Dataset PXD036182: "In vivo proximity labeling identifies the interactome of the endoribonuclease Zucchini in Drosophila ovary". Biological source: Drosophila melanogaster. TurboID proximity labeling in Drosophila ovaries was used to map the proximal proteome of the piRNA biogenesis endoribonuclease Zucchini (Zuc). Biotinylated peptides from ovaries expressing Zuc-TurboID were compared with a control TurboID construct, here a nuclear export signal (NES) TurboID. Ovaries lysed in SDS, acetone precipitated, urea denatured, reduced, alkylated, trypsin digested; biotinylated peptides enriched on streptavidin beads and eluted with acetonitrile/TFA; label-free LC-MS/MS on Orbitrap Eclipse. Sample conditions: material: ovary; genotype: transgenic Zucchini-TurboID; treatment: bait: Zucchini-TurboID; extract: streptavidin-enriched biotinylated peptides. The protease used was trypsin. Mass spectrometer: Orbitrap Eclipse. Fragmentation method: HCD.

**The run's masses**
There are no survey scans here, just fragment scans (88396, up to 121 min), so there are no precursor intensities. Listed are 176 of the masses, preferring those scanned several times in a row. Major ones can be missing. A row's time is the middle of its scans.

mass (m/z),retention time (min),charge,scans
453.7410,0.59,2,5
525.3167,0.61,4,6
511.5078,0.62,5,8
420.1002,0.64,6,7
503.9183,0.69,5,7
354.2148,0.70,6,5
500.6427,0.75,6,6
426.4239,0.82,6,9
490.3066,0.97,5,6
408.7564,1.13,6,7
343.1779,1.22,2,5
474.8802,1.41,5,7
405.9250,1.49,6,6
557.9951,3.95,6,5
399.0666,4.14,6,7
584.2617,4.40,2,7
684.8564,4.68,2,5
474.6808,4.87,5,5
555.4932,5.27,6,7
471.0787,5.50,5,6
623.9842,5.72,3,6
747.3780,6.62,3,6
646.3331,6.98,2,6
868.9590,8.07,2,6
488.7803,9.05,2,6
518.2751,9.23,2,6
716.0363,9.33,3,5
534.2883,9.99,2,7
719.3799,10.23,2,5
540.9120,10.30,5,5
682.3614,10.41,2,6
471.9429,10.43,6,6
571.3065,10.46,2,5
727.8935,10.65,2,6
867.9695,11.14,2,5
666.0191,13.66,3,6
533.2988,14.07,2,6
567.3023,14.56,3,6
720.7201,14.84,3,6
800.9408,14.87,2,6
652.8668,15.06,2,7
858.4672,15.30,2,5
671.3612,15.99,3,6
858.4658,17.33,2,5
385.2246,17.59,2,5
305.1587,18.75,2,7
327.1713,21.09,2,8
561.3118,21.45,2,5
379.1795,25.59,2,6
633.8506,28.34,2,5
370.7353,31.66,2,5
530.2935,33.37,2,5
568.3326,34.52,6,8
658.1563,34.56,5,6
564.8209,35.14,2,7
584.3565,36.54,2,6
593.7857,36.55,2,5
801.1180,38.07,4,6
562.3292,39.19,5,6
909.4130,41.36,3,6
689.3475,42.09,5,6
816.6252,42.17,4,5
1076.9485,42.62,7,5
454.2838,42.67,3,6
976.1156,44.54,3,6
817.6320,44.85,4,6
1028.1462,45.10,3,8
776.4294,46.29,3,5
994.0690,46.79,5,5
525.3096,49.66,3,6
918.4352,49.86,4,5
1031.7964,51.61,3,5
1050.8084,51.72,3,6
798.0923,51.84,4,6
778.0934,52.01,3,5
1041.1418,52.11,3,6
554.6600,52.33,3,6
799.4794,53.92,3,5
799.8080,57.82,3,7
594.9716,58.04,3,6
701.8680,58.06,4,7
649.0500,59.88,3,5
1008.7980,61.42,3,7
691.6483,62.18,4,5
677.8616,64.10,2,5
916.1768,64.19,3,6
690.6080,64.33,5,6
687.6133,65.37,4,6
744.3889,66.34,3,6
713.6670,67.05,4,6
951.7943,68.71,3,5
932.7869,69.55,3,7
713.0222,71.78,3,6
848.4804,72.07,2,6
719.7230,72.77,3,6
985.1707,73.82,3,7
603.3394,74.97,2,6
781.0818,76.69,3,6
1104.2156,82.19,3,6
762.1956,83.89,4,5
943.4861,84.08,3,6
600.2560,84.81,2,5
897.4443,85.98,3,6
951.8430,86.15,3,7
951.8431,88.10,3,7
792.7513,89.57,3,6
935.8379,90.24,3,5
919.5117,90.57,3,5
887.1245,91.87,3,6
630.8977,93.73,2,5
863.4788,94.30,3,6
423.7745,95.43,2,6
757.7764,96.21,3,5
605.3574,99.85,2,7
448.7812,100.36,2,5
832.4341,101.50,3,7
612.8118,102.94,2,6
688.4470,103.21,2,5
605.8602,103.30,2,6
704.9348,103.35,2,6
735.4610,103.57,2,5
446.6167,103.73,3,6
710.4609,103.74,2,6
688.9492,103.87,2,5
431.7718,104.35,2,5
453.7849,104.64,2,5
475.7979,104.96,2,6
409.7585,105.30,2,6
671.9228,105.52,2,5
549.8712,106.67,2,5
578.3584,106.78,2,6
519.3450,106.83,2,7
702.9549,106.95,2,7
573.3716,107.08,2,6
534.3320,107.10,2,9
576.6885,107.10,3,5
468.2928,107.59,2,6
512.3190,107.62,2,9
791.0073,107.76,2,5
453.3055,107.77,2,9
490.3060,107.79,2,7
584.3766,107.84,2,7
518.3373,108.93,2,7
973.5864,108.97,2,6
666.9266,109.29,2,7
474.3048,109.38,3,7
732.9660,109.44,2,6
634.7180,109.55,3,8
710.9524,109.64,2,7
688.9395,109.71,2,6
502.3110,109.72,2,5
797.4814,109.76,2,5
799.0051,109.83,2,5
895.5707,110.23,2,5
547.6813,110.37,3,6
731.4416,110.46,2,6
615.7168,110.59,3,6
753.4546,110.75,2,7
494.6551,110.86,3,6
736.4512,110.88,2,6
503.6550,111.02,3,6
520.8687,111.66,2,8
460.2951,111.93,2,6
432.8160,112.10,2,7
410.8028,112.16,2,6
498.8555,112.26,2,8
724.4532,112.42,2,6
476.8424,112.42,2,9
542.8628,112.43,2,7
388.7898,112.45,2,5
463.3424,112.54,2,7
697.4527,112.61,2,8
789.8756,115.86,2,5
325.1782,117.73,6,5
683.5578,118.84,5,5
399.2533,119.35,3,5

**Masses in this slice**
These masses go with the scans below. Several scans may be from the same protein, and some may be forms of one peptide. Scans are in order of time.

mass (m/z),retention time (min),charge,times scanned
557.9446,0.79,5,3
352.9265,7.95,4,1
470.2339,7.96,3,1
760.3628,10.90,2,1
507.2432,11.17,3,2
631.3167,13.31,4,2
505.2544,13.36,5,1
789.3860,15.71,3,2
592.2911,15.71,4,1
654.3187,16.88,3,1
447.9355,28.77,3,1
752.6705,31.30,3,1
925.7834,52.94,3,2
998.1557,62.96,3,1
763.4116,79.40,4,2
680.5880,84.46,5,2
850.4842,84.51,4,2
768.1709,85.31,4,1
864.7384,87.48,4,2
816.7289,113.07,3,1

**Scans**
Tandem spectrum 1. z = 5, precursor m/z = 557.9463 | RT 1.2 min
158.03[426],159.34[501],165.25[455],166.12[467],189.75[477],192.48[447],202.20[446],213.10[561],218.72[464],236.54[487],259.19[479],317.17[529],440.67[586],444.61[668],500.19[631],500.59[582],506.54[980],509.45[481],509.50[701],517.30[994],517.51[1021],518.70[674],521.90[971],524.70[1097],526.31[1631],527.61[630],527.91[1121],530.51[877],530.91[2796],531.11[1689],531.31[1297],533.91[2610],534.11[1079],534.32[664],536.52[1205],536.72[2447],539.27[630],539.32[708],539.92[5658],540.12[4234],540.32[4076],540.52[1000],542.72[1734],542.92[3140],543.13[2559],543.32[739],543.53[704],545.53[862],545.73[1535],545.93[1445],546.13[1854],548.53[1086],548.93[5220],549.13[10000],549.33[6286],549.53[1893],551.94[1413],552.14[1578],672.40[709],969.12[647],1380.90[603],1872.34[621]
Suggested sequence: no reliable match

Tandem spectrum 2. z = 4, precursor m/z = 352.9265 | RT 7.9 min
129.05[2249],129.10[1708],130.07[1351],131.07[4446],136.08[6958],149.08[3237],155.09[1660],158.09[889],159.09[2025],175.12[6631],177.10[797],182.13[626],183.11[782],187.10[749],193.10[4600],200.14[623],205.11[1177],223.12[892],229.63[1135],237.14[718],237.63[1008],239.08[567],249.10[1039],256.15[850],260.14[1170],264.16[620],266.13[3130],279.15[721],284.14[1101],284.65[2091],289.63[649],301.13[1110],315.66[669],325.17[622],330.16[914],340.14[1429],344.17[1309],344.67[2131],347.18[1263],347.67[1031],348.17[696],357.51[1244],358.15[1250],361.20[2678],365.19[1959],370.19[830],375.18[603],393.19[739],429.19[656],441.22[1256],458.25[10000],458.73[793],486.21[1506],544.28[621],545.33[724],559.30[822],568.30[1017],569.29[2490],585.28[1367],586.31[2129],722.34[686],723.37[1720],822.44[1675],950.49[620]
Suggested sequence: TGYHQVHQPWR
Certainty: 99%
Protein: Vitellogenin-2 (Yp2, P02844)
Annotation:
129.05[2249] none,129.10[1708] none,130.07[1351] none,131.07[4446] none,136.08[6958] imm. Y,149.08[3237] none,155.09[1660] none,158.09[889] y1-17,159.09[2025] imm. W,175.12[6631] y1,177.10[797] none,182.13[626] none,183.11[782] none,187.10[749] none,193.10[4600] none,200.14[623] none,205.11[1177] none,223.12[892] none,229.63[1135] y3^2+,237.14[718] internal VH,237.63[1008] none,239.08[567] none,249.10[1039] none,256.15[850] internal PW-28,260.14[1170] none,264.16[620] none,266.13[3130] internal HQ,279.15[721] none,284.14[1101] internal PW,284.65[2091] none,289.63[649] none,301.13[1110] internal YH,315.66[669] none,325.17[622] none,330.16[914] none,340.14[1429] none,344.17[1309] y2-17,344.67[2131] none,347.18[1263] none,347.67[1031] none,348.17[696] none,357.51[1244] none,358.15[1250] internal GYH,361.20[2678] y2,365.19[1959] internal HQV,370.19[830] none,375.18[603] none,393.19[739] none,429.19[656] internal YHQ,441.22[1256] y3-17,458.25[10000] y3,458.73[793] none,486.21[1506] internal GYHQ,544.28[621] y8^2+,545.33[724] none,559.30[822] none,568.30[1017] y4-18,569.29[2490] y4-17,585.28[1367] none,586.31[2129] y4,722.34[686] none,723.37[1720] y5,822.44[1675] y6,950.49[620] y7

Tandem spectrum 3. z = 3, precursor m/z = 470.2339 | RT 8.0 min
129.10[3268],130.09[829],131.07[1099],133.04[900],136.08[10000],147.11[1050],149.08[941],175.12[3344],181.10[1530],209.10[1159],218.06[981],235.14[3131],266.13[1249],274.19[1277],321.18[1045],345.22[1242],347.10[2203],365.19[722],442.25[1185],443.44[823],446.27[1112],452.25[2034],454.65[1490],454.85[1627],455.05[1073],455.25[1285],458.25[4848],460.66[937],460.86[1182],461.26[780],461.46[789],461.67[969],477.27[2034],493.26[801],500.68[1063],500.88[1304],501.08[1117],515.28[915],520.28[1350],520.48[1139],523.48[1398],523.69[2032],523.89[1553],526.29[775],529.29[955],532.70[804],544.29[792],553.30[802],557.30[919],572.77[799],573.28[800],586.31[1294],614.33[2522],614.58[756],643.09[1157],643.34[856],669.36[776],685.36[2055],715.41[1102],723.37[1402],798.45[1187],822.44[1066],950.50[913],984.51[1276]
Same neutral mass as scan 2, at another charge and at about the same time. Shared peaks include that scan's y1, y3, y4, y5, y6, y7 and y8^2+.
Suggested sequence: TGYHQVHQPWR
Certainty: 99%
Protein: Vitellogenin-2 (Yp2, P02844)
Annotation:
129.10[3268] none,130.09[829] none,131.07[1099] none,133.04[900] none,136.08[10000] imm. Y,147.11[1050] none,149.08[941] none,175.12[3344] y1,181.10[1530] none,209.10[1159] none,218.06[981] none,235.14[3131] none,266.13[1249] none,274.19[1277] none,321.18[1045] none,345.22[1242] none,347.10[2203] none,365.19[722] internal HQV,442.25[1185] none,443.44[823] none,446.27[1112] none,452.25[2034] none,454.65[1490] none,454.85[1627] none,455.05[1073] none,455.25[1285] none,458.25[4848] y3,460.66[937] none,460.86[1182] none,461.26[780] none,461.46[789] none,461.67[969] none,477.27[2034] none,493.26[801] none,500.68[1063] none,500.88[1304] none,501.08[1117] none,515.28[915] none,520.28[1350] none,520.48[1139] none,523.48[1398] none,523.69[2032] none,523.89[1553] none,526.29[775] none,529.29[955] none,532.70[804] none,544.29[792] y8^2+,553.30[802] none,557.30[919] none,572.77[799] none,573.28[800] none,586.31[1294] y4,614.33[2522] none,614.58[756] none,643.09[1157] none,643.34[856] none,669.36[776] none,685.36[2055] none,715.41[1102] none,723.37[1402] y5,798.45[1187] none,822.44[1066] y6,950.50[913] y7,984.51[1276] none

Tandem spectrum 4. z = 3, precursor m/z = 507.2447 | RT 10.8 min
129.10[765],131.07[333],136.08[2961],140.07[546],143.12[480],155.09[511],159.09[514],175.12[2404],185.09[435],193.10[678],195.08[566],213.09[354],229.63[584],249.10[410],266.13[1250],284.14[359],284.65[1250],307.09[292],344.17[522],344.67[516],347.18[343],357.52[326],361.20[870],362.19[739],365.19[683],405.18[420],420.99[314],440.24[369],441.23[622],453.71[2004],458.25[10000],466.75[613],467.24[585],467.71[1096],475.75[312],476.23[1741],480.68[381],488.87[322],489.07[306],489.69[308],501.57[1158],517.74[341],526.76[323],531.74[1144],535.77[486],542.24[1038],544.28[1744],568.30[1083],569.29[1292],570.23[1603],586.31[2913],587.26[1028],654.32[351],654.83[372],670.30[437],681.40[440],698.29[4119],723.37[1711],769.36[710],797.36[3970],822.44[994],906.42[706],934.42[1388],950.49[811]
Compared with scan 3, the neutral mass is about 111.03 Da heavier. Shared peaks include scan 3's y1, y3, y4, y5, y6, y7 and y8^2+.
Suggested sequence: (-17.03)-QTGYHQVHQPWR
Certainty: 99%
Protein: Vitellogenin-2 (Yp2, P02844)
Annotation:
129.10[765] none,131.07[333] none,136.08[2961] imm. Y,140.07[546] none,143.12[480] none,155.09[511] none,159.09[514] imm. W,175.12[2404] y1,185.09[435] a2,193.10[678] none,195.08[566] b2-18,213.09[354] b2,229.63[584] y3^2+,249.10[410] none,266.13[1250] internal HQ,284.14[359] internal PW,284.65[1250] none,307.09[292] none,344.17[522] y2-17,344.67[516] none,347.18[343] none,357.52[326] none,361.20[870] y2,362.19[739] y5^2+,365.19[683] internal HQV,405.18[420] none,420.99[314] none,440.24[369] y3-18,441.23[622] y3-17,453.71[2004] none,458.25[10000] y3,466.75[613] none,467.24[585] y7-17^2+,467.71[1096] b8^2+,475.75[312] y7^2+,476.23[1741] none,480.68[381] none,488.87[322] none,489.07[306] none,489.69[308] none,501.57[1158] p-17^3+,517.74[341] none,526.76[323] none,531.74[1144] b9^2+,535.77[486] y8-17^2+,542.24[1038] a5,544.28[1744] y8^2+,568.30[1083] y4-18,569.29[1292] y4-17,570.23[1603] b5,586.31[2913] y4,587.26[1028] none,654.32[351] y10^2+,654.83[372] y10^2+ 13C,670.30[437] a6,681.40[440] none,698.29[4119] b6,723.37[1711] y5,769.36[710] a7,797.36[3970] b7,822.44[994] y6,906.42[706] a8,934.42[1388] b8,950.49[811] y7

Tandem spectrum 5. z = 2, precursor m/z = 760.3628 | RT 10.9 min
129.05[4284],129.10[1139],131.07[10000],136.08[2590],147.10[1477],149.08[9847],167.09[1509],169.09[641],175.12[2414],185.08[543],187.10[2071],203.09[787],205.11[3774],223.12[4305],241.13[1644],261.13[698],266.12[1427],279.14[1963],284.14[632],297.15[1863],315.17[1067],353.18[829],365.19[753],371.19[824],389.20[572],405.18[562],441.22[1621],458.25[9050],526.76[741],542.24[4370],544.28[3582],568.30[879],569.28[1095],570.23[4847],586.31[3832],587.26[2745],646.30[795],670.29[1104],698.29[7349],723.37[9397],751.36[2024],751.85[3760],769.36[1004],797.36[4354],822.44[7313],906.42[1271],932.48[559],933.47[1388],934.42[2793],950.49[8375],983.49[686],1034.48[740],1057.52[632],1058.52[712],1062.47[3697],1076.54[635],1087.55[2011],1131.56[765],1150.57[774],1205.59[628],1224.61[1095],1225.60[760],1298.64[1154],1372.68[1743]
Same neutral mass as scan 4, in a different charge state and at about the same time. Shared peaks include that scan's b8, y1, y3, y4, y5, y6, y7 and y8^2+.
Suggested sequence: (-17.03)-QTGYHQVHQPWR
Certainty: 99%
Protein: Vitellogenin-2 (Yp2, P02844)
Annotation:
129.05[4284] none,129.10[1139] none,131.07[10000] none,136.08[2590] imm. Y,147.10[1477] none,149.08[9847] none,167.09[1509] none,169.09[641] none,175.12[2414] y1,185.08[543] none,187.10[2071] none,203.09[787] none,205.11[3774] none,223.12[4305] none,241.13[1644] none,261.13[698] none,266.12[1427] internal HQ,279.14[1963] none,284.14[632] internal PW,297.15[1863] none,315.17[1067] none,353.18[829] none,365.19[753] internal HQV,371.19[824] none,389.20[572] none,405.18[562] none,441.22[1621] y3-17,458.25[9050] y3,526.76[741] none,542.24[4370] a5,544.28[3582] y8^2+,568.30[879] y4-18,569.28[1095] y4-17,570.23[4847] b5,586.31[3832] y4,587.26[2745] none,646.30[795] none,670.29[1104] a6,698.29[7349] b6,723.37[9397] y5,751.36[2024] p-18^2+,751.85[3760] p-17^2+,769.36[1004] a7,797.36[4354] b7,822.44[7313] y6,906.42[1271] a8,932.48[559] none,933.47[1388] y7-17,934.42[2793] b8,950.49[8375] y7,983.49[686] none,1034.48[740] a9,1057.52[632] none,1058.52[712] none,1062.47[3697] b9,1076.54[635] none,1087.55[2011] y8,1131.56[765] none,1150.57[774] none,1205.59[628] none,1224.61[1095] none,1225.60[760] none,1298.64[1154] none,1372.68[1743] none

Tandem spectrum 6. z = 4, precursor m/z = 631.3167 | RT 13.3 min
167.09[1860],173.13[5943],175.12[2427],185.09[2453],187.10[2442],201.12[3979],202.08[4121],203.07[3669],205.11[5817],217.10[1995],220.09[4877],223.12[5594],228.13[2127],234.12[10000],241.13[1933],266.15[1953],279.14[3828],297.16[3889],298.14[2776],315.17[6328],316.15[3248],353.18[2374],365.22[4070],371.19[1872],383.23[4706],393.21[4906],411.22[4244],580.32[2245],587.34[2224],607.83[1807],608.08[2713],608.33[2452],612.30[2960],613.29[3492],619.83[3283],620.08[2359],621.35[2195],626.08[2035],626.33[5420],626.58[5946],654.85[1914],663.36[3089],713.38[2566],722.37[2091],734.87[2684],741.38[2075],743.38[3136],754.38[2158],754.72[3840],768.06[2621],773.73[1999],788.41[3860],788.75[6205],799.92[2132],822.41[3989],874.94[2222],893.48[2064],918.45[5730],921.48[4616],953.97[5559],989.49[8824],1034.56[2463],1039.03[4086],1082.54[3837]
Suggested sequence: NFPSVAASSYQEYKQNKGYGKR
Certainty: 90%
Protein: Vitellogenin-2 (Yp2, P02844)
Annotation:
167.09[1860] none,173.13[5943] none,175.12[2427] y1,185.09[2453] none,187.10[2442] none,201.12[3979] none,202.08[4121] none,203.07[3669] none,205.11[5817] none,217.10[1995] none,220.09[4877] none,223.12[5594] none,228.13[2127] none,234.12[10000] a2,241.13[1933] none,266.15[1953] none,279.14[3828] none,297.16[3889] none,298.14[2776] none,315.17[6328] none,316.15[3248] none,353.18[2374] none,365.22[4070] none,371.19[1872] none,383.23[4706] none,393.21[4906] none,411.22[4244] none,580.32[2245] y5,587.34[2224] none,607.83[1807] none,608.08[2713] none,608.33[2452] none,612.30[2960] none,613.29[3492] none,619.83[3283] none,620.08[2359] none,621.35[2195] y10^2+,626.08[2035] none,626.33[5420] none,626.58[5946] none,654.85[1914] none,663.36[3089] none,713.38[2566] none,722.37[2091] none,734.87[2684] none,741.38[2075] y12-17^2+,743.38[3136] none,754.38[2158] y20^3+,754.72[3840] y20^3+ 13C,768.06[2621] none,773.73[1999] none,788.41[3860] none,788.75[6205] none,799.92[2132] none,822.41[3989] none,874.94[2222] y14^2+,893.48[2064] none,918.45[5730] y15^2+,921.48[4616] none,953.97[5559] y16^2+,989.49[8824] y17^2+,1034.56[2463] none,1039.03[4086] y18^2+,1082.54[3837] y19^2+

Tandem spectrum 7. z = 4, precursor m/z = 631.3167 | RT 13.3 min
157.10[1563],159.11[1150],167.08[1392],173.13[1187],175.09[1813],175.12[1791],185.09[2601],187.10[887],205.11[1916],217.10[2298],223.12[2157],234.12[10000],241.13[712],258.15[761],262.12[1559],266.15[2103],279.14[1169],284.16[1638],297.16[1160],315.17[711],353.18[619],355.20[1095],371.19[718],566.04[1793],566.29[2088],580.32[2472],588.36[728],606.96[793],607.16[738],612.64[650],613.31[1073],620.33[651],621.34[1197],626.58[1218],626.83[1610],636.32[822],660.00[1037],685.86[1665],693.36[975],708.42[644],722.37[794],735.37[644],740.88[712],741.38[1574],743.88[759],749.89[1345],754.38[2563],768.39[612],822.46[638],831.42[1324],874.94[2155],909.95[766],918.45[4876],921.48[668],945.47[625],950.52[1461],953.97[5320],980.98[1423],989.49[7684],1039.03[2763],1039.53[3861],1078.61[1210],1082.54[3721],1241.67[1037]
Same precursor as scan 6 and at about the same time. Recurring here: that scan's y10^2+, y14^2+, y15^2+, y16^2+, y17^2+, y18^2+, y19^2+ and y20^3+.
Suggested sequence: NFPSVAASSYQEYKQNKGYGKR
Certainty: 99%
Protein: Vitellogenin-2 (Yp2, P02844)
Annotation:
157.10[1563] internal PS-28,159.11[1150] none,167.08[1392] internal PS-18,173.13[1187] none,175.09[1813] none,175.12[1791] y1,185.09[2601] internal PS,187.10[887] none,205.11[1916] none,217.10[2298] none,223.12[2157] none,234.12[10000] a2,241.13[712] none,258.15[761] internal SVA,262.12[1559] b2,266.15[2103] internal PSV-18,279.14[1169] none,284.16[1638] internal PSV,297.16[1160] none,315.17[711] none,353.18[619] none,355.20[1095] internal PSVA,371.19[718] none,566.04[1793] y20^4+,566.29[2088] y20^4+ 13C,580.32[2472] y5,588.36[728] none,606.96[793] none,607.16[738] none,612.64[650] y15^3+,613.31[1073] none,620.33[651] none,621.34[1197] y10^2+,626.58[1218] none,626.83[1610] none,636.32[822] y16^3+,660.00[1037] y17^3+,685.86[1665] y11^2+,693.36[975] none,708.42[644] y6,722.37[794] none,735.37[644] none,740.88[712] y12-18^2+,741.38[1574] y12-17^2+,743.88[759] none,749.89[1345] y12^2+,754.38[2563] y20^3+,768.39[612] none,822.46[638] y7,831.42[1324] y13^2+,874.94[2155] y14^2+,909.95[766] y15-17^2+,918.45[4876] y15^2+,921.48[668] none,945.47[625] y16-17^2+,950.52[1461] y8,953.97[5320] y16^2+,980.98[1423] y17-17^2+,989.49[7684] y17^2+,1039.03[2763] y18^2+,1039.53[3861] y18^2+ 13C,1078.61[1210] y9,1082.54[3721] y19^2+,1241.67[1037] y10

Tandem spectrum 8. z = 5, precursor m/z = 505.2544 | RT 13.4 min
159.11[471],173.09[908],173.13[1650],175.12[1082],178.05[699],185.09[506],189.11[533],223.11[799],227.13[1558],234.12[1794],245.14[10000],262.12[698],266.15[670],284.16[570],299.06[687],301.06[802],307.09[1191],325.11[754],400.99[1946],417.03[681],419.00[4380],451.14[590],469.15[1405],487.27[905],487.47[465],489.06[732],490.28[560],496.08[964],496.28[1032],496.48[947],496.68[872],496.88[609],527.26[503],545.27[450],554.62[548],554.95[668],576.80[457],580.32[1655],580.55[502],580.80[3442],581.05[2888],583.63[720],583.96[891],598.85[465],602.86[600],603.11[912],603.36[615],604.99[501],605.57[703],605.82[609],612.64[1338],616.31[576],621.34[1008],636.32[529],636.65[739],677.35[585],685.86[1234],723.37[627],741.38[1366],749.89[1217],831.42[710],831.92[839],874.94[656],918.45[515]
Same neutral mass as scan 6, at another charge and at about the same time. Shared peaks include that scan's y1, y5, y10^2+, y14^2+ and y15^2+.
Suggested sequence: NFPSVAASSYQEYKQNKGYGKR
Certainty: 99%
Protein: Vitellogenin-2 (Yp2, P02844)
Annotation:
159.11[471] none,173.09[908] none,173.13[1650] none,175.12[1082] y1,178.05[699] none,185.09[506] none,189.11[533] none,223.11[799] none,227.13[1558] none,234.12[1794] a2,245.14[10000] none,262.12[698] b2,266.15[670] internal PSV-18,284.16[570] internal PSV,299.06[687] none,301.06[802] none,307.09[1191] none,325.11[754] none,400.99[1946] none,417.03[681] none,419.00[4380] none,451.14[590] none,469.15[1405] none,487.27[905] none,487.47[465] none,489.06[732] none,490.28[560] none,496.08[964] none,496.28[1032] none,496.48[947] none,496.68[872] none,496.88[609] none,527.26[503] b5-18,545.27[450] b5,554.62[548] y13^3+,554.95[668] y13^3+ 13C,576.80[457] none,580.32[1655] y5,580.55[502] none,580.80[3442] none,581.05[2888] none,583.63[720] y14^3+,583.96[891] y14^3+ 13C,598.85[465] none,602.86[600] none,603.11[912] none,603.36[615] none,604.99[501] none,605.57[703] none,605.82[609] none,612.64[1338] y15^3+,616.31[576] b6,621.34[1008] y10^2+,636.32[529] y16^3+,636.65[739] y16^3+ 13C,677.35[585] y11-17^2+,685.86[1234] y11^2+,723.37[627] none,741.38[1366] y12-17^2+,749.89[1217] y12^2+,831.42[710] y13^2+,831.92[839] y13^2+ 13C,874.94[656] y14^2+,918.45[515] y15^2+

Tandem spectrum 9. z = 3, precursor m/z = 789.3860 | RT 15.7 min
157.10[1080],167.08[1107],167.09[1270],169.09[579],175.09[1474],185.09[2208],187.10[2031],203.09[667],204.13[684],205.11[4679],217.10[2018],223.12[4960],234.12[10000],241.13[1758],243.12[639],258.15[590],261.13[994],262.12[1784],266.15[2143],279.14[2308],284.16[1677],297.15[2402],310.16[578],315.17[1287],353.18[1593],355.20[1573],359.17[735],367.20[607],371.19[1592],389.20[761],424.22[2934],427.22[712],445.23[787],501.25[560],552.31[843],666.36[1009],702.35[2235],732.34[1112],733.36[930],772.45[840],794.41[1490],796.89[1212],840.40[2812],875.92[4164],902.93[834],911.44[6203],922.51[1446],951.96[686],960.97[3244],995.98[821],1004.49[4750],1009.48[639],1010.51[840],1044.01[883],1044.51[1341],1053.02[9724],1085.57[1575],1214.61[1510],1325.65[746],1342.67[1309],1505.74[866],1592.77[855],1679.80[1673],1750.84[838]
Relative to scan 8, the neutral mass is about 156.10 Da lighter. The peaks in common include scan 8's b2. Shifted by that mass, divided by the ion's charge: scan 8's y5 to 424.22 (y4 here), y14^2+ to 796.89 (y13^2+ here), y15^2+ to 840.40 (y14^2+ here).
Suggested sequence: NFPSVAASSYQEYKQNKGYGK
Certainty: 99%
Protein: Vitellogenin-2 (Yp2, P02844)
Annotation:
157.10[1080] internal PS-28,167.08[1107] internal PS-18,167.09[1270] none,169.09[579] none,175.09[1474] none,185.09[2208] internal PS,187.10[2031] none,203.09[667] none,204.13[684] y2,205.11[4679] none,217.10[2018] none,223.12[4960] none,234.12[10000] a2,241.13[1758] none,243.12[639] none,258.15[590] internal SVA,261.13[994] none,262.12[1784] b2,266.15[2143] internal PSV-18,279.14[2308] none,284.16[1677] internal PSV,297.15[2402] none,310.16[578] none,315.17[1287] none,353.18[1593] none,355.20[1573] internal PSVA,359.17[735] b3,367.20[607] y3,371.19[1592] none,389.20[761] none,424.22[2934] y4,427.22[712] none,445.23[787] none,501.25[560] none,552.31[843] y5,666.36[1009] y6,702.35[2235] y19^3+,732.34[1112] none,733.36[930] none,772.45[840] none,794.41[1490] y7,796.89[1212] y13^2+,840.40[2812] y14^2+,875.92[4164] y15^2+,902.93[834] y16-17^2+,911.44[6203] y16^2+,922.51[1446] y8,951.96[686] none,960.97[3244] y17^2+,995.98[821] y18-17^2+,1004.49[4750] y18^2+,1009.48[639] none,1010.51[840] none,1044.01[883] y19-18^2+,1044.51[1341] y19-17^2+,1053.02[9724] y19^2+,1085.57[1575] y9,1214.61[1510] y10,1325.65[746] y11-17,1342.67[1309] y11,1505.74[866] y12,1592.77[855] y13,1679.80[1673] y14,1750.84[838] y15

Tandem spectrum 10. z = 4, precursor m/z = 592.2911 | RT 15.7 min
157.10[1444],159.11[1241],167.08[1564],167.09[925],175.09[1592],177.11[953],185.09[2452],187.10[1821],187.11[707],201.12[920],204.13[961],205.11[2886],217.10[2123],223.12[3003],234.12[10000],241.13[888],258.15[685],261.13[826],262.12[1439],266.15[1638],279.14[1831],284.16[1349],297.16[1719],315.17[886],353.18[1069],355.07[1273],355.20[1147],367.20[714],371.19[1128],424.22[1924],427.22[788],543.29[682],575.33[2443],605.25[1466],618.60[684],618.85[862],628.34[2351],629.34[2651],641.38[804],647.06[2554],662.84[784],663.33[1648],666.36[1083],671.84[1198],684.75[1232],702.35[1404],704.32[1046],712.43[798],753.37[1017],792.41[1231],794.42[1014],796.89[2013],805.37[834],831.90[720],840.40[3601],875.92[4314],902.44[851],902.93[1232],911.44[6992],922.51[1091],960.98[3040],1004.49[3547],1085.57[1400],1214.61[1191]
Same neutral mass as scan 9, at another charge and at about the same time. The peaks in common include scan 9's y10, y13^2+, y14^2+, y15^2+, y16^2+, y17^2+, y18^2+ and y19^3+.
Suggested sequence: NFPSVAASSYQEYKQNKGYGK
Certainty: 99%
Protein: Vitellogenin-2 (Yp2, P02844)
Annotation:
157.10[1444] internal PS-28,159.11[1241] none,167.08[1564] internal PS-18,167.09[925] none,175.09[1592] none,177.11[953] none,185.09[2452] internal PS,187.10[1821] none,187.11[707] y2-17,201.12[920] none,204.13[961] y2,205.11[2886] none,217.10[2123] none,223.12[3003] none,234.12[10000] a2,241.13[888] none,258.15[685] internal SVA,261.13[826] none,262.12[1439] b2,266.15[1638] internal PSV-18,279.14[1831] none,284.16[1349] internal PSV,297.16[1719] none,315.17[886] none,353.18[1069] none,355.07[1273] none,355.20[1147] internal PSVA,367.20[714] y3,371.19[1128] none,424.22[1924] y4,427.22[788] none,543.29[682] y9^2+,575.33[2443] none,605.25[1466] none,618.60[684] none,618.85[862] none,628.34[2351] none,629.34[2651] none,641.38[804] none,647.06[2554] none,662.84[784] y11-18^2+,663.33[1648] y11-17^2+,666.36[1083] y6,671.84[1198] y11^2+,684.75[1232] none,702.35[1404] y19^3+,704.32[1046] none,712.43[798] none,753.37[1017] y12^2+,792.41[1231] none,794.42[1014] y7,796.89[2013] y13^2+,805.37[834] none,831.90[720] y14-17^2+,840.40[3601] y14^2+,875.92[4314] y15^2+,902.44[851] y16-18^2+,902.93[1232] y16-17^2+,911.44[6992] y16^2+,922.51[1091] y8,960.98[3040] y17^2+,1004.49[3547] y18^2+,1085.57[1400] y9,1214.61[1191] y10

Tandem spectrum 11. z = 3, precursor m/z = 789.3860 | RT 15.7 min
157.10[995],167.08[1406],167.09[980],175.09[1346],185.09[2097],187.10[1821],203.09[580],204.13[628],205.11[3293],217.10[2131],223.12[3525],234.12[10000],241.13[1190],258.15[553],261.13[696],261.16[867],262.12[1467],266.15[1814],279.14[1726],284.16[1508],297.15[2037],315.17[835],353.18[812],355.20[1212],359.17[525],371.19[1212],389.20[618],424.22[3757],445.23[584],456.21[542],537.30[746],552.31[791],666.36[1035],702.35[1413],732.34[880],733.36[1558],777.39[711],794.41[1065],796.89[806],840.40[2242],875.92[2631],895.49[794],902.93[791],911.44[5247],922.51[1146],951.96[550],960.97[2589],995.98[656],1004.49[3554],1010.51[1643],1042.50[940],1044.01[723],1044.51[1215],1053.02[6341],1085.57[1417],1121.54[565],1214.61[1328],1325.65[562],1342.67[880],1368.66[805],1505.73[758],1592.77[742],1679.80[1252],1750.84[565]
Same precursor as scan 9 and at about the same time. Shared peaks include that scan's y14^2+, y15, y15^2+, y16^2+, y17^2+, y18^2+, y19^2+ and y19^3+.
Suggested sequence: NFPSVAASSYQEYKQNKGYGK
Certainty: 99%
Protein: Vitellogenin-2 (Yp2, P02844)
Annotation:
157.10[995] internal PS-28,167.08[1406] internal PS-18,167.09[980] none,175.09[1346] none,185.09[2097] internal PS,187.10[1821] none,203.09[580] none,204.13[628] y2,205.11[3293] none,217.10[2131] none,223.12[3525] none,234.12[10000] a2,241.13[1190] none,258.15[553] internal SVA,261.13[696] none,261.16[867] none,262.12[1467] b2,266.15[1814] internal PSV-18,279.14[1726] none,284.16[1508] internal PSV,297.15[2037] none,315.17[835] none,353.18[812] none,355.20[1212] internal PSVA,359.17[525] b3,371.19[1212] none,389.20[618] none,424.22[3757] y4,445.23[584] none,456.21[542] none,537.30[746] none,552.31[791] y5,666.36[1035] y6,702.35[1413] y19^3+,732.34[880] none,733.36[1558] none,777.39[711] y7-17,794.41[1065] y7,796.89[806] y13^2+,840.40[2242] y14^2+,875.92[2631] y15^2+,895.49[794] none,902.93[791] y16-17^2+,911.44[5247] y16^2+,922.51[1146] y8,951.96[550] y17-18^2+,960.97[2589] y17^2+,995.98[656] y18-17^2+,1004.49[3554] y18^2+,1010.51[1643] none,1042.50[940] none,1044.01[723] y19-18^2+,1044.51[1215] y19-17^2+,1053.02[6341] y19^2+,1085.57[1417] y9,1121.54[565] none,1214.61[1328] y10,1325.65[562] y11-17,1342.67[880] y11,1368.66[805] none,1505.73[758] y12,1592.77[742] y13,1679.80[1252] y14,1750.84[565] y15

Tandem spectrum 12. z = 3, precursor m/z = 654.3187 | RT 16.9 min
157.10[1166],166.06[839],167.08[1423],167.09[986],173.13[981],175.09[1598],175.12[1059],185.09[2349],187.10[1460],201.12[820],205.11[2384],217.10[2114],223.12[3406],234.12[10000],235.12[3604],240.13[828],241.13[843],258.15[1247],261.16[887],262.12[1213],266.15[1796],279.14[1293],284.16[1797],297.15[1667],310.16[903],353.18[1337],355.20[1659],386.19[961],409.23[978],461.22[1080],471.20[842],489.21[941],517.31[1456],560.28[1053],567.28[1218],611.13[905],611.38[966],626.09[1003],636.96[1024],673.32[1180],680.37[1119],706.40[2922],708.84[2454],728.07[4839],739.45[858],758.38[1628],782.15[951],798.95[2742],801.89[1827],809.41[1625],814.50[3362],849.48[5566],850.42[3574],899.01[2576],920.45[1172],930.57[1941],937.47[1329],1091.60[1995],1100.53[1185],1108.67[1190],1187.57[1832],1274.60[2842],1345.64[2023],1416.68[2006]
Compared with scan 10, this peptide measures about 405.20 Da lighter. Shared peaks include scan 10's b2. Shifted by that mass, divided by the ion's charge: that scan's y6 to 261.16 (y2 here), y8 to 517.31 (y4 here), y9 to 680.37 (y5 here), y10 to 809.41 (y6 here), y15^2+ to 673.32 (y11^2+ here).
Suggested sequence: NFPSVAASSYQEYKQNK
Certainty: 99%
Protein: Vitellogenin-2 (Yp2, P02844)
Annotation:
157.10[1166] none,166.06[839] none,167.08[1423] none,167.09[986] none,173.13[981] none,175.09[1598] none,175.12[1059] none,185.09[2349] none,187.10[1460] none,201.12[820] none,205.11[2384] none,217.10[2114] none,223.12[3406] none,234.12[10000] a2,235.12[3604] none,240.13[828] internal SVA-18,241.13[843] none,258.15[1247] internal SVA,261.16[887] y2,262.12[1213] b2,266.15[1796] internal PSV-18,279.14[1293] none,284.16[1797] internal PSV,297.15[1667] none,310.16[903] none,353.18[1337] none,355.20[1659] internal PSVA,386.19[961] none,409.23[978] none,461.22[1080] none,471.20[842] none,489.21[941] none,517.31[1456] y4,560.28[1053] none,567.28[1218] y15^3+,611.13[905] none,611.38[966] none,626.09[1003] none,636.96[1024] none,673.32[1180] y11^2+,680.37[1119] y5,706.40[2922] none,708.84[2454] y12^2+,728.07[4839] none,739.45[858] none,758.38[1628] y13^2+,782.15[951] none,798.95[2742] none,801.89[1827] y14^2+,809.41[1625] y6,814.50[3362] none,849.48[5566] none,850.42[3574] y15^2+,899.01[2576] none,920.45[1172] y7-17,930.57[1941] none,937.47[1329] y7,1091.60[1995] none,1100.53[1185] y8,1108.67[1190] none,1187.57[1832] y9,1274.60[2842] y10,1345.64[2023] y11,1416.68[2006] y12

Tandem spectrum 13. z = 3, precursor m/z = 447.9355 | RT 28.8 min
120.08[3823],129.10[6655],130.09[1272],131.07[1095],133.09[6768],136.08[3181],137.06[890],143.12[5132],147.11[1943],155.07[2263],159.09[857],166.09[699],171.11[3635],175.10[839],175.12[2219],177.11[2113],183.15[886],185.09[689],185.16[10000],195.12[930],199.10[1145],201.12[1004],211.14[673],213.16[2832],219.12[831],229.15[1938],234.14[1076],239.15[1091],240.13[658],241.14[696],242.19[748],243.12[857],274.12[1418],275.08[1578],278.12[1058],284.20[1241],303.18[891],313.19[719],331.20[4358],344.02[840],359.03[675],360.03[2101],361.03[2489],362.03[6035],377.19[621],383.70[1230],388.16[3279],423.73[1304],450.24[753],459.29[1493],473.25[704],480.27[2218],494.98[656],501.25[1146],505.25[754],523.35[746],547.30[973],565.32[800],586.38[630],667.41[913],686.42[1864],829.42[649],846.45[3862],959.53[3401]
Suggested sequence: LVAVLC(+57.02)NLKPSK
Certainty: 99%
Protein: Tyrosine--tRNA ligase (TyrRS, Q9VV60)
Annotation:
120.08[3823] none,129.10[6655] y1-18,130.09[1272] y1-17,131.07[1095] none,133.09[6768] none,136.08[3181] none,137.06[890] none,143.12[5132] none,147.11[1943] y1,155.07[2263] none,159.09[857] none,166.09[699] none,171.11[3635] none,175.10[839] none,175.12[2219] none,177.11[2113] none,183.15[886] none,185.09[689] none,185.16[10000] a2,195.12[930] none,199.10[1145] none,201.12[1004] none,211.14[673] none,213.16[2832] b2,219.12[831] none,229.15[1938] none,234.14[1076] y2,239.15[1091] none,240.13[658] none,241.14[696] none,242.19[748] none,243.12[857] none,274.12[1418] none,275.08[1578] none,278.12[1058] none,284.20[1241] b3,303.18[891] none,313.19[719] y3-18,331.20[4358] y3,344.02[840] none,359.03[675] none,360.03[2101] none,361.03[2489] none,362.03[6035] none,377.19[621] none,383.70[1230] none,388.16[3279] internal LC(+57.02)N,423.73[1304] y7^2+,450.24[753] none,459.29[1493] y4,473.25[704] none,480.27[2218] y8^2+,494.98[656] none,501.25[1146] internal LC(+57.02)NL,505.25[754] none,523.35[746] none,547.30[973] none,565.32[800] y10^2+,586.38[630] none,667.41[913] none,686.42[1864] y6,829.42[649] y7-17,846.45[3862] y7,959.53[3401] y8

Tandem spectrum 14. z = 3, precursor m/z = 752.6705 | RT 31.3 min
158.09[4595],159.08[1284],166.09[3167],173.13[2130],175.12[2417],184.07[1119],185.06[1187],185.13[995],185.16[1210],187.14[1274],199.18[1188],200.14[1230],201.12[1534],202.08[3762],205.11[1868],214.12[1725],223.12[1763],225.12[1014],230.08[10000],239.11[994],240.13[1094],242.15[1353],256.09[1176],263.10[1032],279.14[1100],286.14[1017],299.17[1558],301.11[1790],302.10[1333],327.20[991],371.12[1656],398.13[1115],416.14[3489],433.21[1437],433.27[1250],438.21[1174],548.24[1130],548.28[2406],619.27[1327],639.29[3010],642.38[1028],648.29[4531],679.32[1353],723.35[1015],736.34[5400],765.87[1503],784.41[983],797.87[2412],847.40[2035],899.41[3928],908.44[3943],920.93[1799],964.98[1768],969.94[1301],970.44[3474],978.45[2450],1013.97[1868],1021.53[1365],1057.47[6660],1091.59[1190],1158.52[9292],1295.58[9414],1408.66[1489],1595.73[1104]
Suggested sequence: (+57.02)-GDADFVDAIHTSAYGMGTSQR
Certainty: 60%
Alternative assignments: GD(+57.02)ADFVDAIHTSAYGMGTSQR, 5%; none of these, 35%
The peaks do not settle the modification site.
Protein: Vitellogenin-2 (Yp2, P02844), if the peptide is right
Annotation (best match):
158.09[4595] y1-17,159.08[1284] internal SA,166.09[3167] none,173.13[2130] none,175.12[2417] y1,184.07[1119] none,185.06[1187] none,185.13[995] internal AI,185.16[1210] none,187.14[1274] none,199.18[1188] none,200.14[1230] none,201.12[1534] none,202.08[3762] a2,205.11[1868] none,214.12[1725] none,223.12[1763] none,225.12[1014] none,230.08[10000] b2,239.11[994] internal HT,240.13[1094] none,242.15[1353] none,256.09[1176] none,263.10[1032] internal DF,279.14[1100] none,286.14[1017] internal VDA,299.17[1558] none,301.11[1790] b3,302.10[1333] internal DAD,327.20[991] none,371.12[1656] none,398.13[1115] b4-18,416.14[3489] b4,433.21[1437] internal ADFV,433.27[1250] none,438.21[1174] none,548.24[1130] none,548.28[2406] y5,619.27[1327] none,639.29[3010] y12-18^2+,642.38[1028] none,648.29[4531] y12^2+,679.32[1353] y6,723.35[1015] none,736.34[5400] y7,765.87[1503] none,784.41[983] none,797.87[2412] y15^2+,847.40[2035] y16^2+,899.41[3928] y8,908.44[3943] none,920.93[1799] y17^2+,964.98[1768] none,969.94[1301] y18-17^2+,970.44[3474] y9,978.45[2450] y18^2+,1013.97[1868] y19^2+,1021.53[1365] none,1057.47[6660] y10,1091.59[1190] none,1158.52[9292] y11,1295.58[9414] y12,1408.66[1489] y13,1595.73[1104] none

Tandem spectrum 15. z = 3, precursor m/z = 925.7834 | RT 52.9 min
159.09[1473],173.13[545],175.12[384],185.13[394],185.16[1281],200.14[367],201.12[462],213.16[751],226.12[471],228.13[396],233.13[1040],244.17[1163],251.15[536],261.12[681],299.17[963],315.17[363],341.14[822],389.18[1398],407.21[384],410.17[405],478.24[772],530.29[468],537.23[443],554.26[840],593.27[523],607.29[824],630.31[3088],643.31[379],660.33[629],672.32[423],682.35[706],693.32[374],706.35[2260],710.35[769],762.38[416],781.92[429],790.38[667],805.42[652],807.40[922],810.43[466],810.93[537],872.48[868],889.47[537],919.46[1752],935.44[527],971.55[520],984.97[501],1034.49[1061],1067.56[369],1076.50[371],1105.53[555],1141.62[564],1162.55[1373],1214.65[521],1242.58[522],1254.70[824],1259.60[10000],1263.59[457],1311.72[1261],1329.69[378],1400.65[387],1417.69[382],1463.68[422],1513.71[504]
Suggested sequence: LANVDFFPNGPSTGVPGADNVVEATMR
Certainty: 99%
Protein: Vitellogenin-2 (Yp2, P02844)
Annotation:
159.09[1473] none,173.13[545] none,175.12[384] y1,185.13[394] b2,185.16[1281] none,200.14[367] none,201.12[462] none,213.16[751] none,226.12[471] internal PGA,228.13[396] none,233.13[1040] none,244.17[1163] none,251.15[536] none,261.12[681] none,299.17[963] b3,315.17[363] none,341.14[822] internal PGAD,389.18[1398] none,407.21[384] y3,410.17[405] internal DFF,478.24[772] y4,530.29[468] none,537.23[443] none,554.26[840] internal PNGPST,593.27[523] none,607.29[824] y5,630.31[3088] y12^2+,643.31[379] b6-17,660.33[629] b6,672.32[423] none,682.35[706] none,693.32[374] none,706.35[2260] y6,710.35[769] none,762.38[416] none,781.92[429] none,790.38[667] b7-17,805.42[652] y7,807.40[922] b7,810.43[466] none,810.93[537] none,872.48[868] none,889.47[537] none,919.46[1752] y8,935.44[527] none,971.55[520] none,984.97[501] y20^2+,1034.49[1061] y9,1067.56[369] none,1076.50[371] none,1105.53[555] y10,1141.62[564] none,1162.55[1373] y11,1214.65[521] none,1242.58[522] b12-17,1254.70[824] none,1259.60[10000] b12,1263.59[457] none,1311.72[1261] none,1329.69[378] none,1400.65[387] b14-17,1417.69[382] none,1463.68[422] none,1513.71[504] none

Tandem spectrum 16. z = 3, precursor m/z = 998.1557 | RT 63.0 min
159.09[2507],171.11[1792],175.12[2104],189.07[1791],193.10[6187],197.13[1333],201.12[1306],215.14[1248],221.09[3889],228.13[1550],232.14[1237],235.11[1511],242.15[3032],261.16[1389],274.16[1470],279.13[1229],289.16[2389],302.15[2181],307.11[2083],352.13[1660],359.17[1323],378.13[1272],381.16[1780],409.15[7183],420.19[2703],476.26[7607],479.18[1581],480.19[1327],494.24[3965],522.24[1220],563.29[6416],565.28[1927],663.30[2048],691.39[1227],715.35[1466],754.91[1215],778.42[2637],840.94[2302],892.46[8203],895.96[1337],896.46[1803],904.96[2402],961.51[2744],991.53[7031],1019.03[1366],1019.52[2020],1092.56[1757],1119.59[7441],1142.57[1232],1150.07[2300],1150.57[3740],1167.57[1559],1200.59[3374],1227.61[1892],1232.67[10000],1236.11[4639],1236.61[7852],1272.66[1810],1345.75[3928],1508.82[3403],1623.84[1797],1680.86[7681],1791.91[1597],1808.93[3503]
Suggested sequence: GYMGIATDFDLQGDYILQVNSKSPFGR
Certainty: 99%
Protein: Vitellogenin-2 (Yp2, P02844)
Annotation:
159.09[2507] none,171.11[1792] internal GI,175.12[2104] y1,189.07[1791] internal MG,193.10[6187] a2,197.13[1333] none,201.12[1306] none,215.14[1248] none,221.09[3889] b2,228.13[1550] internal QV,232.14[1237] y2,235.11[1511] none,242.15[3032] internal LQ,261.16[1389] none,274.16[1470] none,279.13[1229] none,289.16[2389] none,302.15[2181] internal MGI,307.11[2083] none,352.13[1660] b3,359.17[1323] none,378.13[1272] internal DFD,381.16[1780] a4,409.15[7183] b4,420.19[2703] none,476.26[7607] y4,479.18[1581] internal TDFD,480.19[1327] none,494.24[3965] a5,522.24[1220] b5,563.29[6416] y5,565.28[1927] none,663.30[2048] none,691.39[1227] y6,715.35[1466] none,754.91[1215] y13^2+,778.42[2637] y7,840.94[2302] y15^2+,892.46[8203] y8,895.96[1337] y16-18^2+,896.46[1803] y16-17^2+,904.96[2402] y16^2+,961.51[2744] y17^2+,991.53[7031] y9,1019.03[1366] y18^2+,1019.52[2020] y18^2+ 13C,1092.56[1757] y19^2+,1119.59[7441] y10,1142.57[1232] none,1150.07[2300] y20^2+,1150.57[3740] y20^2+ 13C,1167.57[1559] none,1200.59[3374] y21^2+,1227.61[1892] none,1232.67[10000] y11,1236.11[4639] y22^2+,1236.61[7852] y22^2+ 13C,1272.66[1810] none,1345.75[3928] y12,1508.82[3403] y13,1623.84[1797] y14,1680.86[7681] y15,1791.91[1597] y16-17,1808.93[3503] y16

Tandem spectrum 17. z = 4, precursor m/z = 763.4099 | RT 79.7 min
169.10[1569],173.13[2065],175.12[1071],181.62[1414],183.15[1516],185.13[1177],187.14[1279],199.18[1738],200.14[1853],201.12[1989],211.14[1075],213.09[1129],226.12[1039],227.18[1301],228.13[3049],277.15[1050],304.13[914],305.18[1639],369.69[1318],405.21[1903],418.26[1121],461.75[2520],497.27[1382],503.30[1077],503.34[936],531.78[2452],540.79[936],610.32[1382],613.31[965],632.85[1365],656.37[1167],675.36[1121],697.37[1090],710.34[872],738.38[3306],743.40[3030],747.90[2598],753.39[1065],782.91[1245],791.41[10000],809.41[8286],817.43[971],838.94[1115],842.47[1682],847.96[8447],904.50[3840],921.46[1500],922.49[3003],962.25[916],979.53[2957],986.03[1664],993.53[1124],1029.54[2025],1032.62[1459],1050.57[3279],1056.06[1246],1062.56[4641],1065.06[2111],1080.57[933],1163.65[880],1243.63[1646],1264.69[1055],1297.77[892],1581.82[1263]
Suggested sequence: VPNEGLQAIASYLLSTETLAHVSTHLGTK
Certainty: 70%
Alternative assignments: PVNEGLQAIASYLLSTETLAHVSTHLGTK, 25%
The order of two neighbouring residues is in doubt.
Protein: Large ribosomal subunit protein mL44 (mRpL44, Q7K141), if the peptide is right
Annotation (best match):
169.10[1569] none,173.13[2065] none,175.12[1071] none,181.62[1414] none,183.15[1516] none,185.13[1177] internal AI,187.14[1279] none,199.18[1738] internal LL-28,200.14[1853] none,201.12[1989] y4-17^2+,211.14[1075] none,213.09[1129] none,226.12[1039] none,227.18[1301] internal LL,228.13[3049] none,277.15[1050] internal YL,304.13[914] none,305.18[1639] y3,369.69[1318] none,405.21[1903] none,418.26[1121] y4,461.75[2520] none,497.27[1382] none,503.30[1077] none,503.34[936] none,531.78[2452] none,540.79[936] none,610.32[1382] b6,613.31[965] none,632.85[1365] y12^2+,656.37[1167] y6,675.36[1121] none,697.37[1090] y13^2+,710.34[872] none,738.38[3306] b7,743.40[3030] y7,747.90[2598] y14^2+,753.39[1065] none,782.91[1245] y15-17^2+,791.41[10000] y15^2+,809.41[8286] b8,817.43[971] none,838.94[1115] none,842.47[1682] y8,847.96[8447] y16^2+,904.50[3840] y17^2+,921.46[1500] none,922.49[3003] b9,962.25[916] none,979.53[2957] y9,986.03[1664] y18^2+,993.53[1124] b10,1029.54[2025] y19^2+,1032.62[1459] none,1050.57[3279] y10,1056.06[1246] y20-18^2+,1062.56[4641] b11-18,1065.06[2111] y20^2+,1080.57[933] b11,1163.65[880] y11,1243.63[1646] b12,1264.69[1055] y12,1297.77[892] none,1581.82[1263] y15

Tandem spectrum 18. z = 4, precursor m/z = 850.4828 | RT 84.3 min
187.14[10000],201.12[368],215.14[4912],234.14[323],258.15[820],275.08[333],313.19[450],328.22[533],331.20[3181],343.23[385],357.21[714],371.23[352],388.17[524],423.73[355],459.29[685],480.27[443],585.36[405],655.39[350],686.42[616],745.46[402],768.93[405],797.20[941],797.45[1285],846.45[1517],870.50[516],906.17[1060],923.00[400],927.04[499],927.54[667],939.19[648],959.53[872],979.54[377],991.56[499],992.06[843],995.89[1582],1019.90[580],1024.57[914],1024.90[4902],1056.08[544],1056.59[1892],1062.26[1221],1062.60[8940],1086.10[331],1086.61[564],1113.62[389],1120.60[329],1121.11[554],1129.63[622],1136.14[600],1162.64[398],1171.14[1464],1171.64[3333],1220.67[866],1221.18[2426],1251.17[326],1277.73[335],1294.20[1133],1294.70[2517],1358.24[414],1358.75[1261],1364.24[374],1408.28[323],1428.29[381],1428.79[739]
Compared with scan 13, the neutral mass is about 2057.12 Da heavier. Recurring here: scan 13's y2, y3, y4, y6, y7, y7^2+, y8 and y8^2+.
Suggested sequence: TIISGLVKFVTEEELNQRLVAVLC(+57.02)NLKPSK
Certainty: 99%
Protein: Tyrosine--tRNA ligase (TyrRS, Q9VV60)
Annotation:
187.14[10000] a2,201.12[368] internal IS,215.14[4912] b2,234.14[323] y2,258.15[820] internal ISG,275.08[333] internal C(+57.02)N,313.19[450] y3-18,328.22[533] b3,331.20[3181] y3,343.23[385] none,357.21[714] internal SGLV,371.23[352] internal IISG,388.17[524] internal LC(+57.02)N,423.73[355] y7^2+,459.29[685] y4,480.27[443] y8^2+,585.36[405] b6,655.39[350] none,686.42[616] y6,745.46[402] none,768.93[405] none,797.20[941] none,797.45[1285] none,846.45[1517] y7,870.50[516] y15^2+,906.17[1060] none,923.00[400] none,927.04[499] y16^2+,927.54[667] y16^2+ 13C,939.19[648] none,959.53[872] y8,979.54[377] none,991.56[499] y17^2+,992.06[843] y17^2+ 13C,995.89[1582] none,1019.90[580] none,1024.57[914] y27^3+,1024.90[4902] none,1056.08[544] y18^2+,1056.59[1892] none,1062.26[1221] y28^3+,1062.60[8940] none,1086.10[331] b19^2+,1086.61[564] b19^2+ 13C,1113.62[389] none,1120.60[329] y19^2+,1121.11[554] y19^2+ 13C,1129.63[622] y10,1136.14[600] none,1162.64[398] b21-17^2+,1171.14[1464] none,1171.64[3333] none,1220.67[866] none,1221.18[2426] none,1251.17[326] none,1277.73[335] none,1294.20[1133] y22^2+,1294.70[2517] y22^2+ 13C,1358.24[414] y23^2+,1358.75[1261] y23^2+ 13C,1364.24[374] none,1408.28[323] none,1428.29[381] none,1428.79[739] none

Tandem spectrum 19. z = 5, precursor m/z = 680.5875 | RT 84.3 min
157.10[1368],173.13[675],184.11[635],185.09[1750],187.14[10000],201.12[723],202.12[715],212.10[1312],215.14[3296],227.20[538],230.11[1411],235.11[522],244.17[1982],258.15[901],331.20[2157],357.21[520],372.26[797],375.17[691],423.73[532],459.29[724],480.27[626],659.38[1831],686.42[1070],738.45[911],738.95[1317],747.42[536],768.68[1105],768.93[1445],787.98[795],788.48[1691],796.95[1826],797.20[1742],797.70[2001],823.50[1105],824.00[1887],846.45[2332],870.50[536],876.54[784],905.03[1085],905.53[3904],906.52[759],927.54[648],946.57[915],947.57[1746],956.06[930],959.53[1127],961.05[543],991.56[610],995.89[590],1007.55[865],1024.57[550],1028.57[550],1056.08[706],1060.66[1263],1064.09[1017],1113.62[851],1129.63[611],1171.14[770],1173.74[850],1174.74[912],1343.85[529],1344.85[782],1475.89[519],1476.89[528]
The same neutral mass as scan 18, at another charge and at about the same time. Shared peaks include that scan's y7^2+, y8, y8^2+, y10, y15^2+, y17^2+, y18^2+ and y27^3+.
Suggested sequence: TIISGLVKFVTEEELNQRLVAVLC(+57.02)NLKPSK
Certainty: 90%
Protein: Tyrosine--tRNA ligase (TyrRS, Q9VV60)
Annotation:
157.10[1368] y3-18^2+,173.13[675] none,184.11[635] none,185.09[1750] none,187.14[10000] a2,201.12[723] none,202.12[715] none,212.10[1312] none,215.14[3296] b2,227.20[538] none,230.11[1411] none,235.11[522] none,244.17[1982] none,258.15[901] internal ISG,331.20[2157] y3,357.21[520] internal SGLV,372.26[797] none,375.17[691] none,423.73[532] y7^2+,459.29[724] y4,480.27[626] y8^2+,659.38[1831] none,686.42[1070] y6,738.45[911] none,738.95[1317] none,747.42[536] none,768.68[1105] none,768.93[1445] none,787.98[795] none,788.48[1691] none,796.95[1826] none,797.20[1742] none,797.70[2001] none,823.50[1105] none,824.00[1887] none,846.45[2332] y7,870.50[536] y15^2+,876.54[784] none,905.03[1085] none,905.53[3904] none,906.52[759] none,927.54[648] none,946.57[915] none,947.57[1746] none,956.06[930] none,959.53[1127] y8,961.05[543] none,991.56[610] y17^2+,995.89[590] none,1007.55[865] none,1024.57[550] y27^3+,1028.57[550] none,1056.08[706] y18^2+,1060.66[1263] none,1064.09[1017] none,1113.62[851] none,1129.63[611] y10,1171.14[770] none,1173.74[850] none,1174.74[912] none,1343.85[529] none,1344.85[782] none,1475.89[519] none,1476.89[528] none

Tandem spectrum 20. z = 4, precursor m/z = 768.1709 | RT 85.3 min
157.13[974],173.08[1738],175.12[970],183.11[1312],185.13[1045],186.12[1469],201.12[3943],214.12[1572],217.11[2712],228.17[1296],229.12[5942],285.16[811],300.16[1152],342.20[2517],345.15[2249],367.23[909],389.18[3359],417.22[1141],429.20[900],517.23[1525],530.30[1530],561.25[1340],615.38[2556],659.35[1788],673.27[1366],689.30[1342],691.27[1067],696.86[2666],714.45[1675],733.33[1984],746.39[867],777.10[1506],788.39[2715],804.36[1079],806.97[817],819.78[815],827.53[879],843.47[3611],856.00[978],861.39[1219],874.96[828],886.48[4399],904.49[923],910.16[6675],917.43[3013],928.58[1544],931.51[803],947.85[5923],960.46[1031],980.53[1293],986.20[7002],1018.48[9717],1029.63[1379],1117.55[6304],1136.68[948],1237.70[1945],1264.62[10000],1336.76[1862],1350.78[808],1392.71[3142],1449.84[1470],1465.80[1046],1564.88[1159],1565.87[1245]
Suggested sequence: IDLAEAQPRTIISGLVKFVTEEELNQR
Certainty: 99%
Protein: Tyrosine--tRNA ligase (TyrRS, Q9VV60)
Annotation:
157.13[974] internal LA-28,173.08[1738] none,175.12[970] y1,183.11[1312] none,185.13[1045] internal LA,186.12[1469] none,201.12[3943] a2,214.12[1572] none,217.11[2712] none,228.17[1296] internal VK,229.12[5942] b2,285.16[811] none,300.16[1152] internal DLA,342.20[2517] b3,345.15[2249] none,367.23[909] none,389.18[3359] none,417.22[1141] y3,429.20[900] internal DLAE,517.23[1525] none,530.30[1530] y4,561.25[1340] none,615.38[2556] none,659.35[1788] y5,673.27[1366] none,689.30[1342] none,691.27[1067] none,696.86[2666] y11^2+,714.45[1675] none,733.33[1984] none,746.39[867] y12^2+,777.10[1506] y20^3+,788.39[2715] y6,804.36[1079] none,806.97[817] none,819.78[815] y21^3+,827.53[879] none,843.47[3611] y22^3+,856.00[978] none,861.39[1219] none,874.96[828] y15^2+,886.48[4399] y23^3+,904.49[923] none,910.16[6675] y24^3+,917.43[3013] y7,928.58[1544] none,931.51[803] y16^2+,947.85[5923] y25^3+,960.46[1031] none,980.53[1293] none,986.20[7002] y26^3+,1018.48[9717] y8,1029.63[1379] none,1117.55[6304] y9,1136.68[948] none,1237.70[1945] none,1264.62[10000] y10,1336.76[1862] none,1350.78[808] none,1392.71[3142] y11,1449.84[1470] none,1465.80[1046] b14,1564.88[1159] none,1565.87[1245] none

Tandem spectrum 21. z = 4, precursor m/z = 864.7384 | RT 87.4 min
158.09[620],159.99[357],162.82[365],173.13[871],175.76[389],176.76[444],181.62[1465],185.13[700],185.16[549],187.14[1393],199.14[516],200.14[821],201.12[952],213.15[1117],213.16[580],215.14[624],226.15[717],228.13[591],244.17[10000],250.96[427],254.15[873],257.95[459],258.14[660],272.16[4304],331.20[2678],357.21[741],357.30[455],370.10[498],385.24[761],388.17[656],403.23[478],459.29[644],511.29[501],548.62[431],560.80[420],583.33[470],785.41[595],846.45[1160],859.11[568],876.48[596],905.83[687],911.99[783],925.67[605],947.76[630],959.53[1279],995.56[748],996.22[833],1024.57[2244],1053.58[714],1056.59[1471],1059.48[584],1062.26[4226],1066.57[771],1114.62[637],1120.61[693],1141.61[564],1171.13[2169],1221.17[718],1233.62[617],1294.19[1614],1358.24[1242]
Suggested sequence: (+57.02)-TIISGLVKFVTEEELNQRLVAVLC(+57.02)NLKPSK
Certainty: 35%
Alternative assignments: none of these, 65%
Protein: Tyrosine--tRNA ligase (TyrRS, Q9VV60), if the peptide is right
Annotation:
158.09[620] none,159.99[357] none,162.82[365] none,173.13[871] internal IS-28,175.76[389] none,176.76[444] none,181.62[1465] none,185.13[700] none,185.16[549] internal LV-28,187.14[1393] none,199.14[516] none,200.14[821] internal LN-28,201.12[952] internal IS,213.15[1117] none,213.16[580] internal LV,215.14[624] none,226.15[717] internal KP,228.13[591] internal LN,244.17[10000] a2,250.96[427] none,254.15[873] b2-18,257.95[459] none,258.14[660] internal ISG,272.16[4304] b2,331.20[2678] y3,357.21[741] internal SGLV,357.30[455] none,370.10[498] none,385.24[761] b3,388.17[656] internal LC(+57.02)N,403.23[478] none,459.29[644] y4,511.29[501] b5-18,548.62[431] none,560.80[420] none,583.33[470] none,785.41[595] none,846.45[1160] y7,859.11[568] none,876.48[596] none,905.83[687] y23^3+,911.99[783] none,925.67[605] none,947.76[630] none,959.53[1279] y8,995.56[748] y26^3+,996.22[833] none,1024.57[2244] y27^3+,1053.58[714] none,1056.59[1471] none,1059.48[584] none,1062.26[4226] y28^3+,1066.57[771] none,1114.62[637] b19^2+,1120.61[693] y19^2+,1141.61[564] none,1171.13[2169] y20^2+,1221.17[718] none,1233.62[617] none,1294.19[1614] y22^2+,1358.24[1242] y23^2+

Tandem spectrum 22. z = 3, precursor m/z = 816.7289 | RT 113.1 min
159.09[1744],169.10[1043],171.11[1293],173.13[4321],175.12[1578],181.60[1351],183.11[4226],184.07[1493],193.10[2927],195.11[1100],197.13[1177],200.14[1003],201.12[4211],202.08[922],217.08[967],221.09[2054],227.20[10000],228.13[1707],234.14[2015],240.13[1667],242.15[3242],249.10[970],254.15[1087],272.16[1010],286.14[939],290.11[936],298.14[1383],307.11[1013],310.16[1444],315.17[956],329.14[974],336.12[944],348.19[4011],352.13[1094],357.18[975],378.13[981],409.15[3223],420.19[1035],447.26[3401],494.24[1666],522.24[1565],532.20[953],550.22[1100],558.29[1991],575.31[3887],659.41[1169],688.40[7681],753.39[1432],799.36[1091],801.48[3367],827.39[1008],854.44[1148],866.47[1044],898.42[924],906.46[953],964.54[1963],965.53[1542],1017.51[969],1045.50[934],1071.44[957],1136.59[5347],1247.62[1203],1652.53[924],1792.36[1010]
Against scan 16, the neutral mass is about 544.28 Da lighter. Recurring here: scan 16's b2, b3, b4 and b5. Shifted by that mass: that scan's y7 to 234.14 (y2 here), y8 to 348.19 (y3 here), y9 to 447.26 (y4 here), y10 to 575.31 (y5 here), y11 to 688.40 (y6 here).
Suggested sequence: GYMGIATDFDLQGDYILQVNSK
Certainty: 99%
Protein: Vitellogenin-2 (Yp2, P02844)
Annotation:
159.09[1744] none,169.10[1043] none,171.11[1293] none,173.13[4321] none,175.12[1578] none,181.60[1351] none,183.11[4226] none,184.07[1493] none,193.10[2927] a2,195.11[1100] none,197.13[1177] none,200.14[1003] none,201.12[4211] none,202.08[922] none,217.08[967] none,221.09[2054] b2,227.20[10000] none,228.13[1707] none,234.14[2015] y2,240.13[1667] none,242.15[3242] internal GIA,249.10[970] none,254.15[1087] none,272.16[1010] none,286.14[939] none,290.11[936] none,298.14[1383] none,307.11[1013] none,310.16[1444] none,315.17[956] none,329.14[974] none,336.12[944] internal GDY,348.19[4011] y3,352.13[1094] b3,357.18[975] internal DLQ,378.13[981] internal DFD,409.15[3223] b4,420.19[1035] none,447.26[3401] y4,494.24[1666] a5,522.24[1565] b5,532.20[953] none,550.22[1100] none,558.29[1991] y5-17,575.31[3887] y5,659.41[1169] none,688.40[7681] y6,753.39[1432] none,799.36[1091] none,801.48[3367] y7,827.39[1008] none,854.44[1148] none,866.47[1044] none,898.42[924] none,906.46[953] none,964.54[1963] y8,965.53[1542] none,1017.51[969] none,1045.50[934] none,1071.44[957] b10,1136.59[5347] y10,1247.62[1203] y11-17,1652.53[924] none,1792.36[1010] none

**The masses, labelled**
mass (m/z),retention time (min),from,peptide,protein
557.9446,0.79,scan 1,unlabelled,-
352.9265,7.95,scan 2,TGYHQVHQPWR,Yp2
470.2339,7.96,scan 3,TGYHQVHQPWR,Yp2
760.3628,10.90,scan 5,(-17.03)-QTGYHQVHQPWR,Yp2
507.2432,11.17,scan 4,(-17.03)-QTGYHQVHQPWR,Yp2
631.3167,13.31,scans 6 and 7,NFPSVAASSYQEYKQNKGYGKR,Yp2
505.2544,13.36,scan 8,NFPSVAASSYQEYKQNKGYGKR,Yp2
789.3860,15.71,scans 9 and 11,NFPSVAASSYQEYKQNKGYGK,Yp2
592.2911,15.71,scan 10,NFPSVAASSYQEYKQNKGYGK,Yp2
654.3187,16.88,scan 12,NFPSVAASSYQEYKQNK,Yp2
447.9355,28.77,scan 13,LVAVLC(+57.02)NLKPSK,TyrRS
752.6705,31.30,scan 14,(+57.02)-GDADFVDAIHTSAYGMGTSQR (uncertain),"Yp2, if the peptide is right"
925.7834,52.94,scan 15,LANVDFFPNGPSTGVPGADNVVEATMR,Yp2
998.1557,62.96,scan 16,GYMGIATDFDLQGDYILQVNSKSPFGR,Yp2
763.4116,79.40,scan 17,VPNEGLQAIASYLLSTETLAHVSTHLGTK (uncertain),"mRpL44, if the peptide is right"
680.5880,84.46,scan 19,TIISGLVKFVTEEELNQRLVAVLC(+57.02)NLKPSK,TyrRS
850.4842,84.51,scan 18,TIISGLVKFVTEEELNQRLVAVLC(+57.02)NLKPSK,TyrRS
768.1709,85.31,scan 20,IDLAEAQPRTIISGLVKFVTEEELNQR,TyrRS
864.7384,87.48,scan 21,(+57.02)-TIISGLVKFVTEEELNQRLVAVLC(+57.02)NLKPSK (only a guess),"TyrRS, if the peptide is right"
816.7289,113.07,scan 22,GYMGIATDFDLQGDYILQVNSK,Yp2

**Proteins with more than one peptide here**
- Scans 2, 3, 4, 5, 6, 7, 8, 9, 10, 11, 12, 15, 16 and 22: 8 peptides of Vitellogenin-2 (Yp2, P02844). These scans cover residues 323-349, 365-413 and 420-431 of its 442 residues. Scan 14 may belong here too.
- Scans 13, 18, 19 and 20: 3 peptides of Tyrosine--tRNA ligase (TyrRS, Q9VV60). These scans cover residues 391-429 of its 525 residues. Scan 21 may belong here too.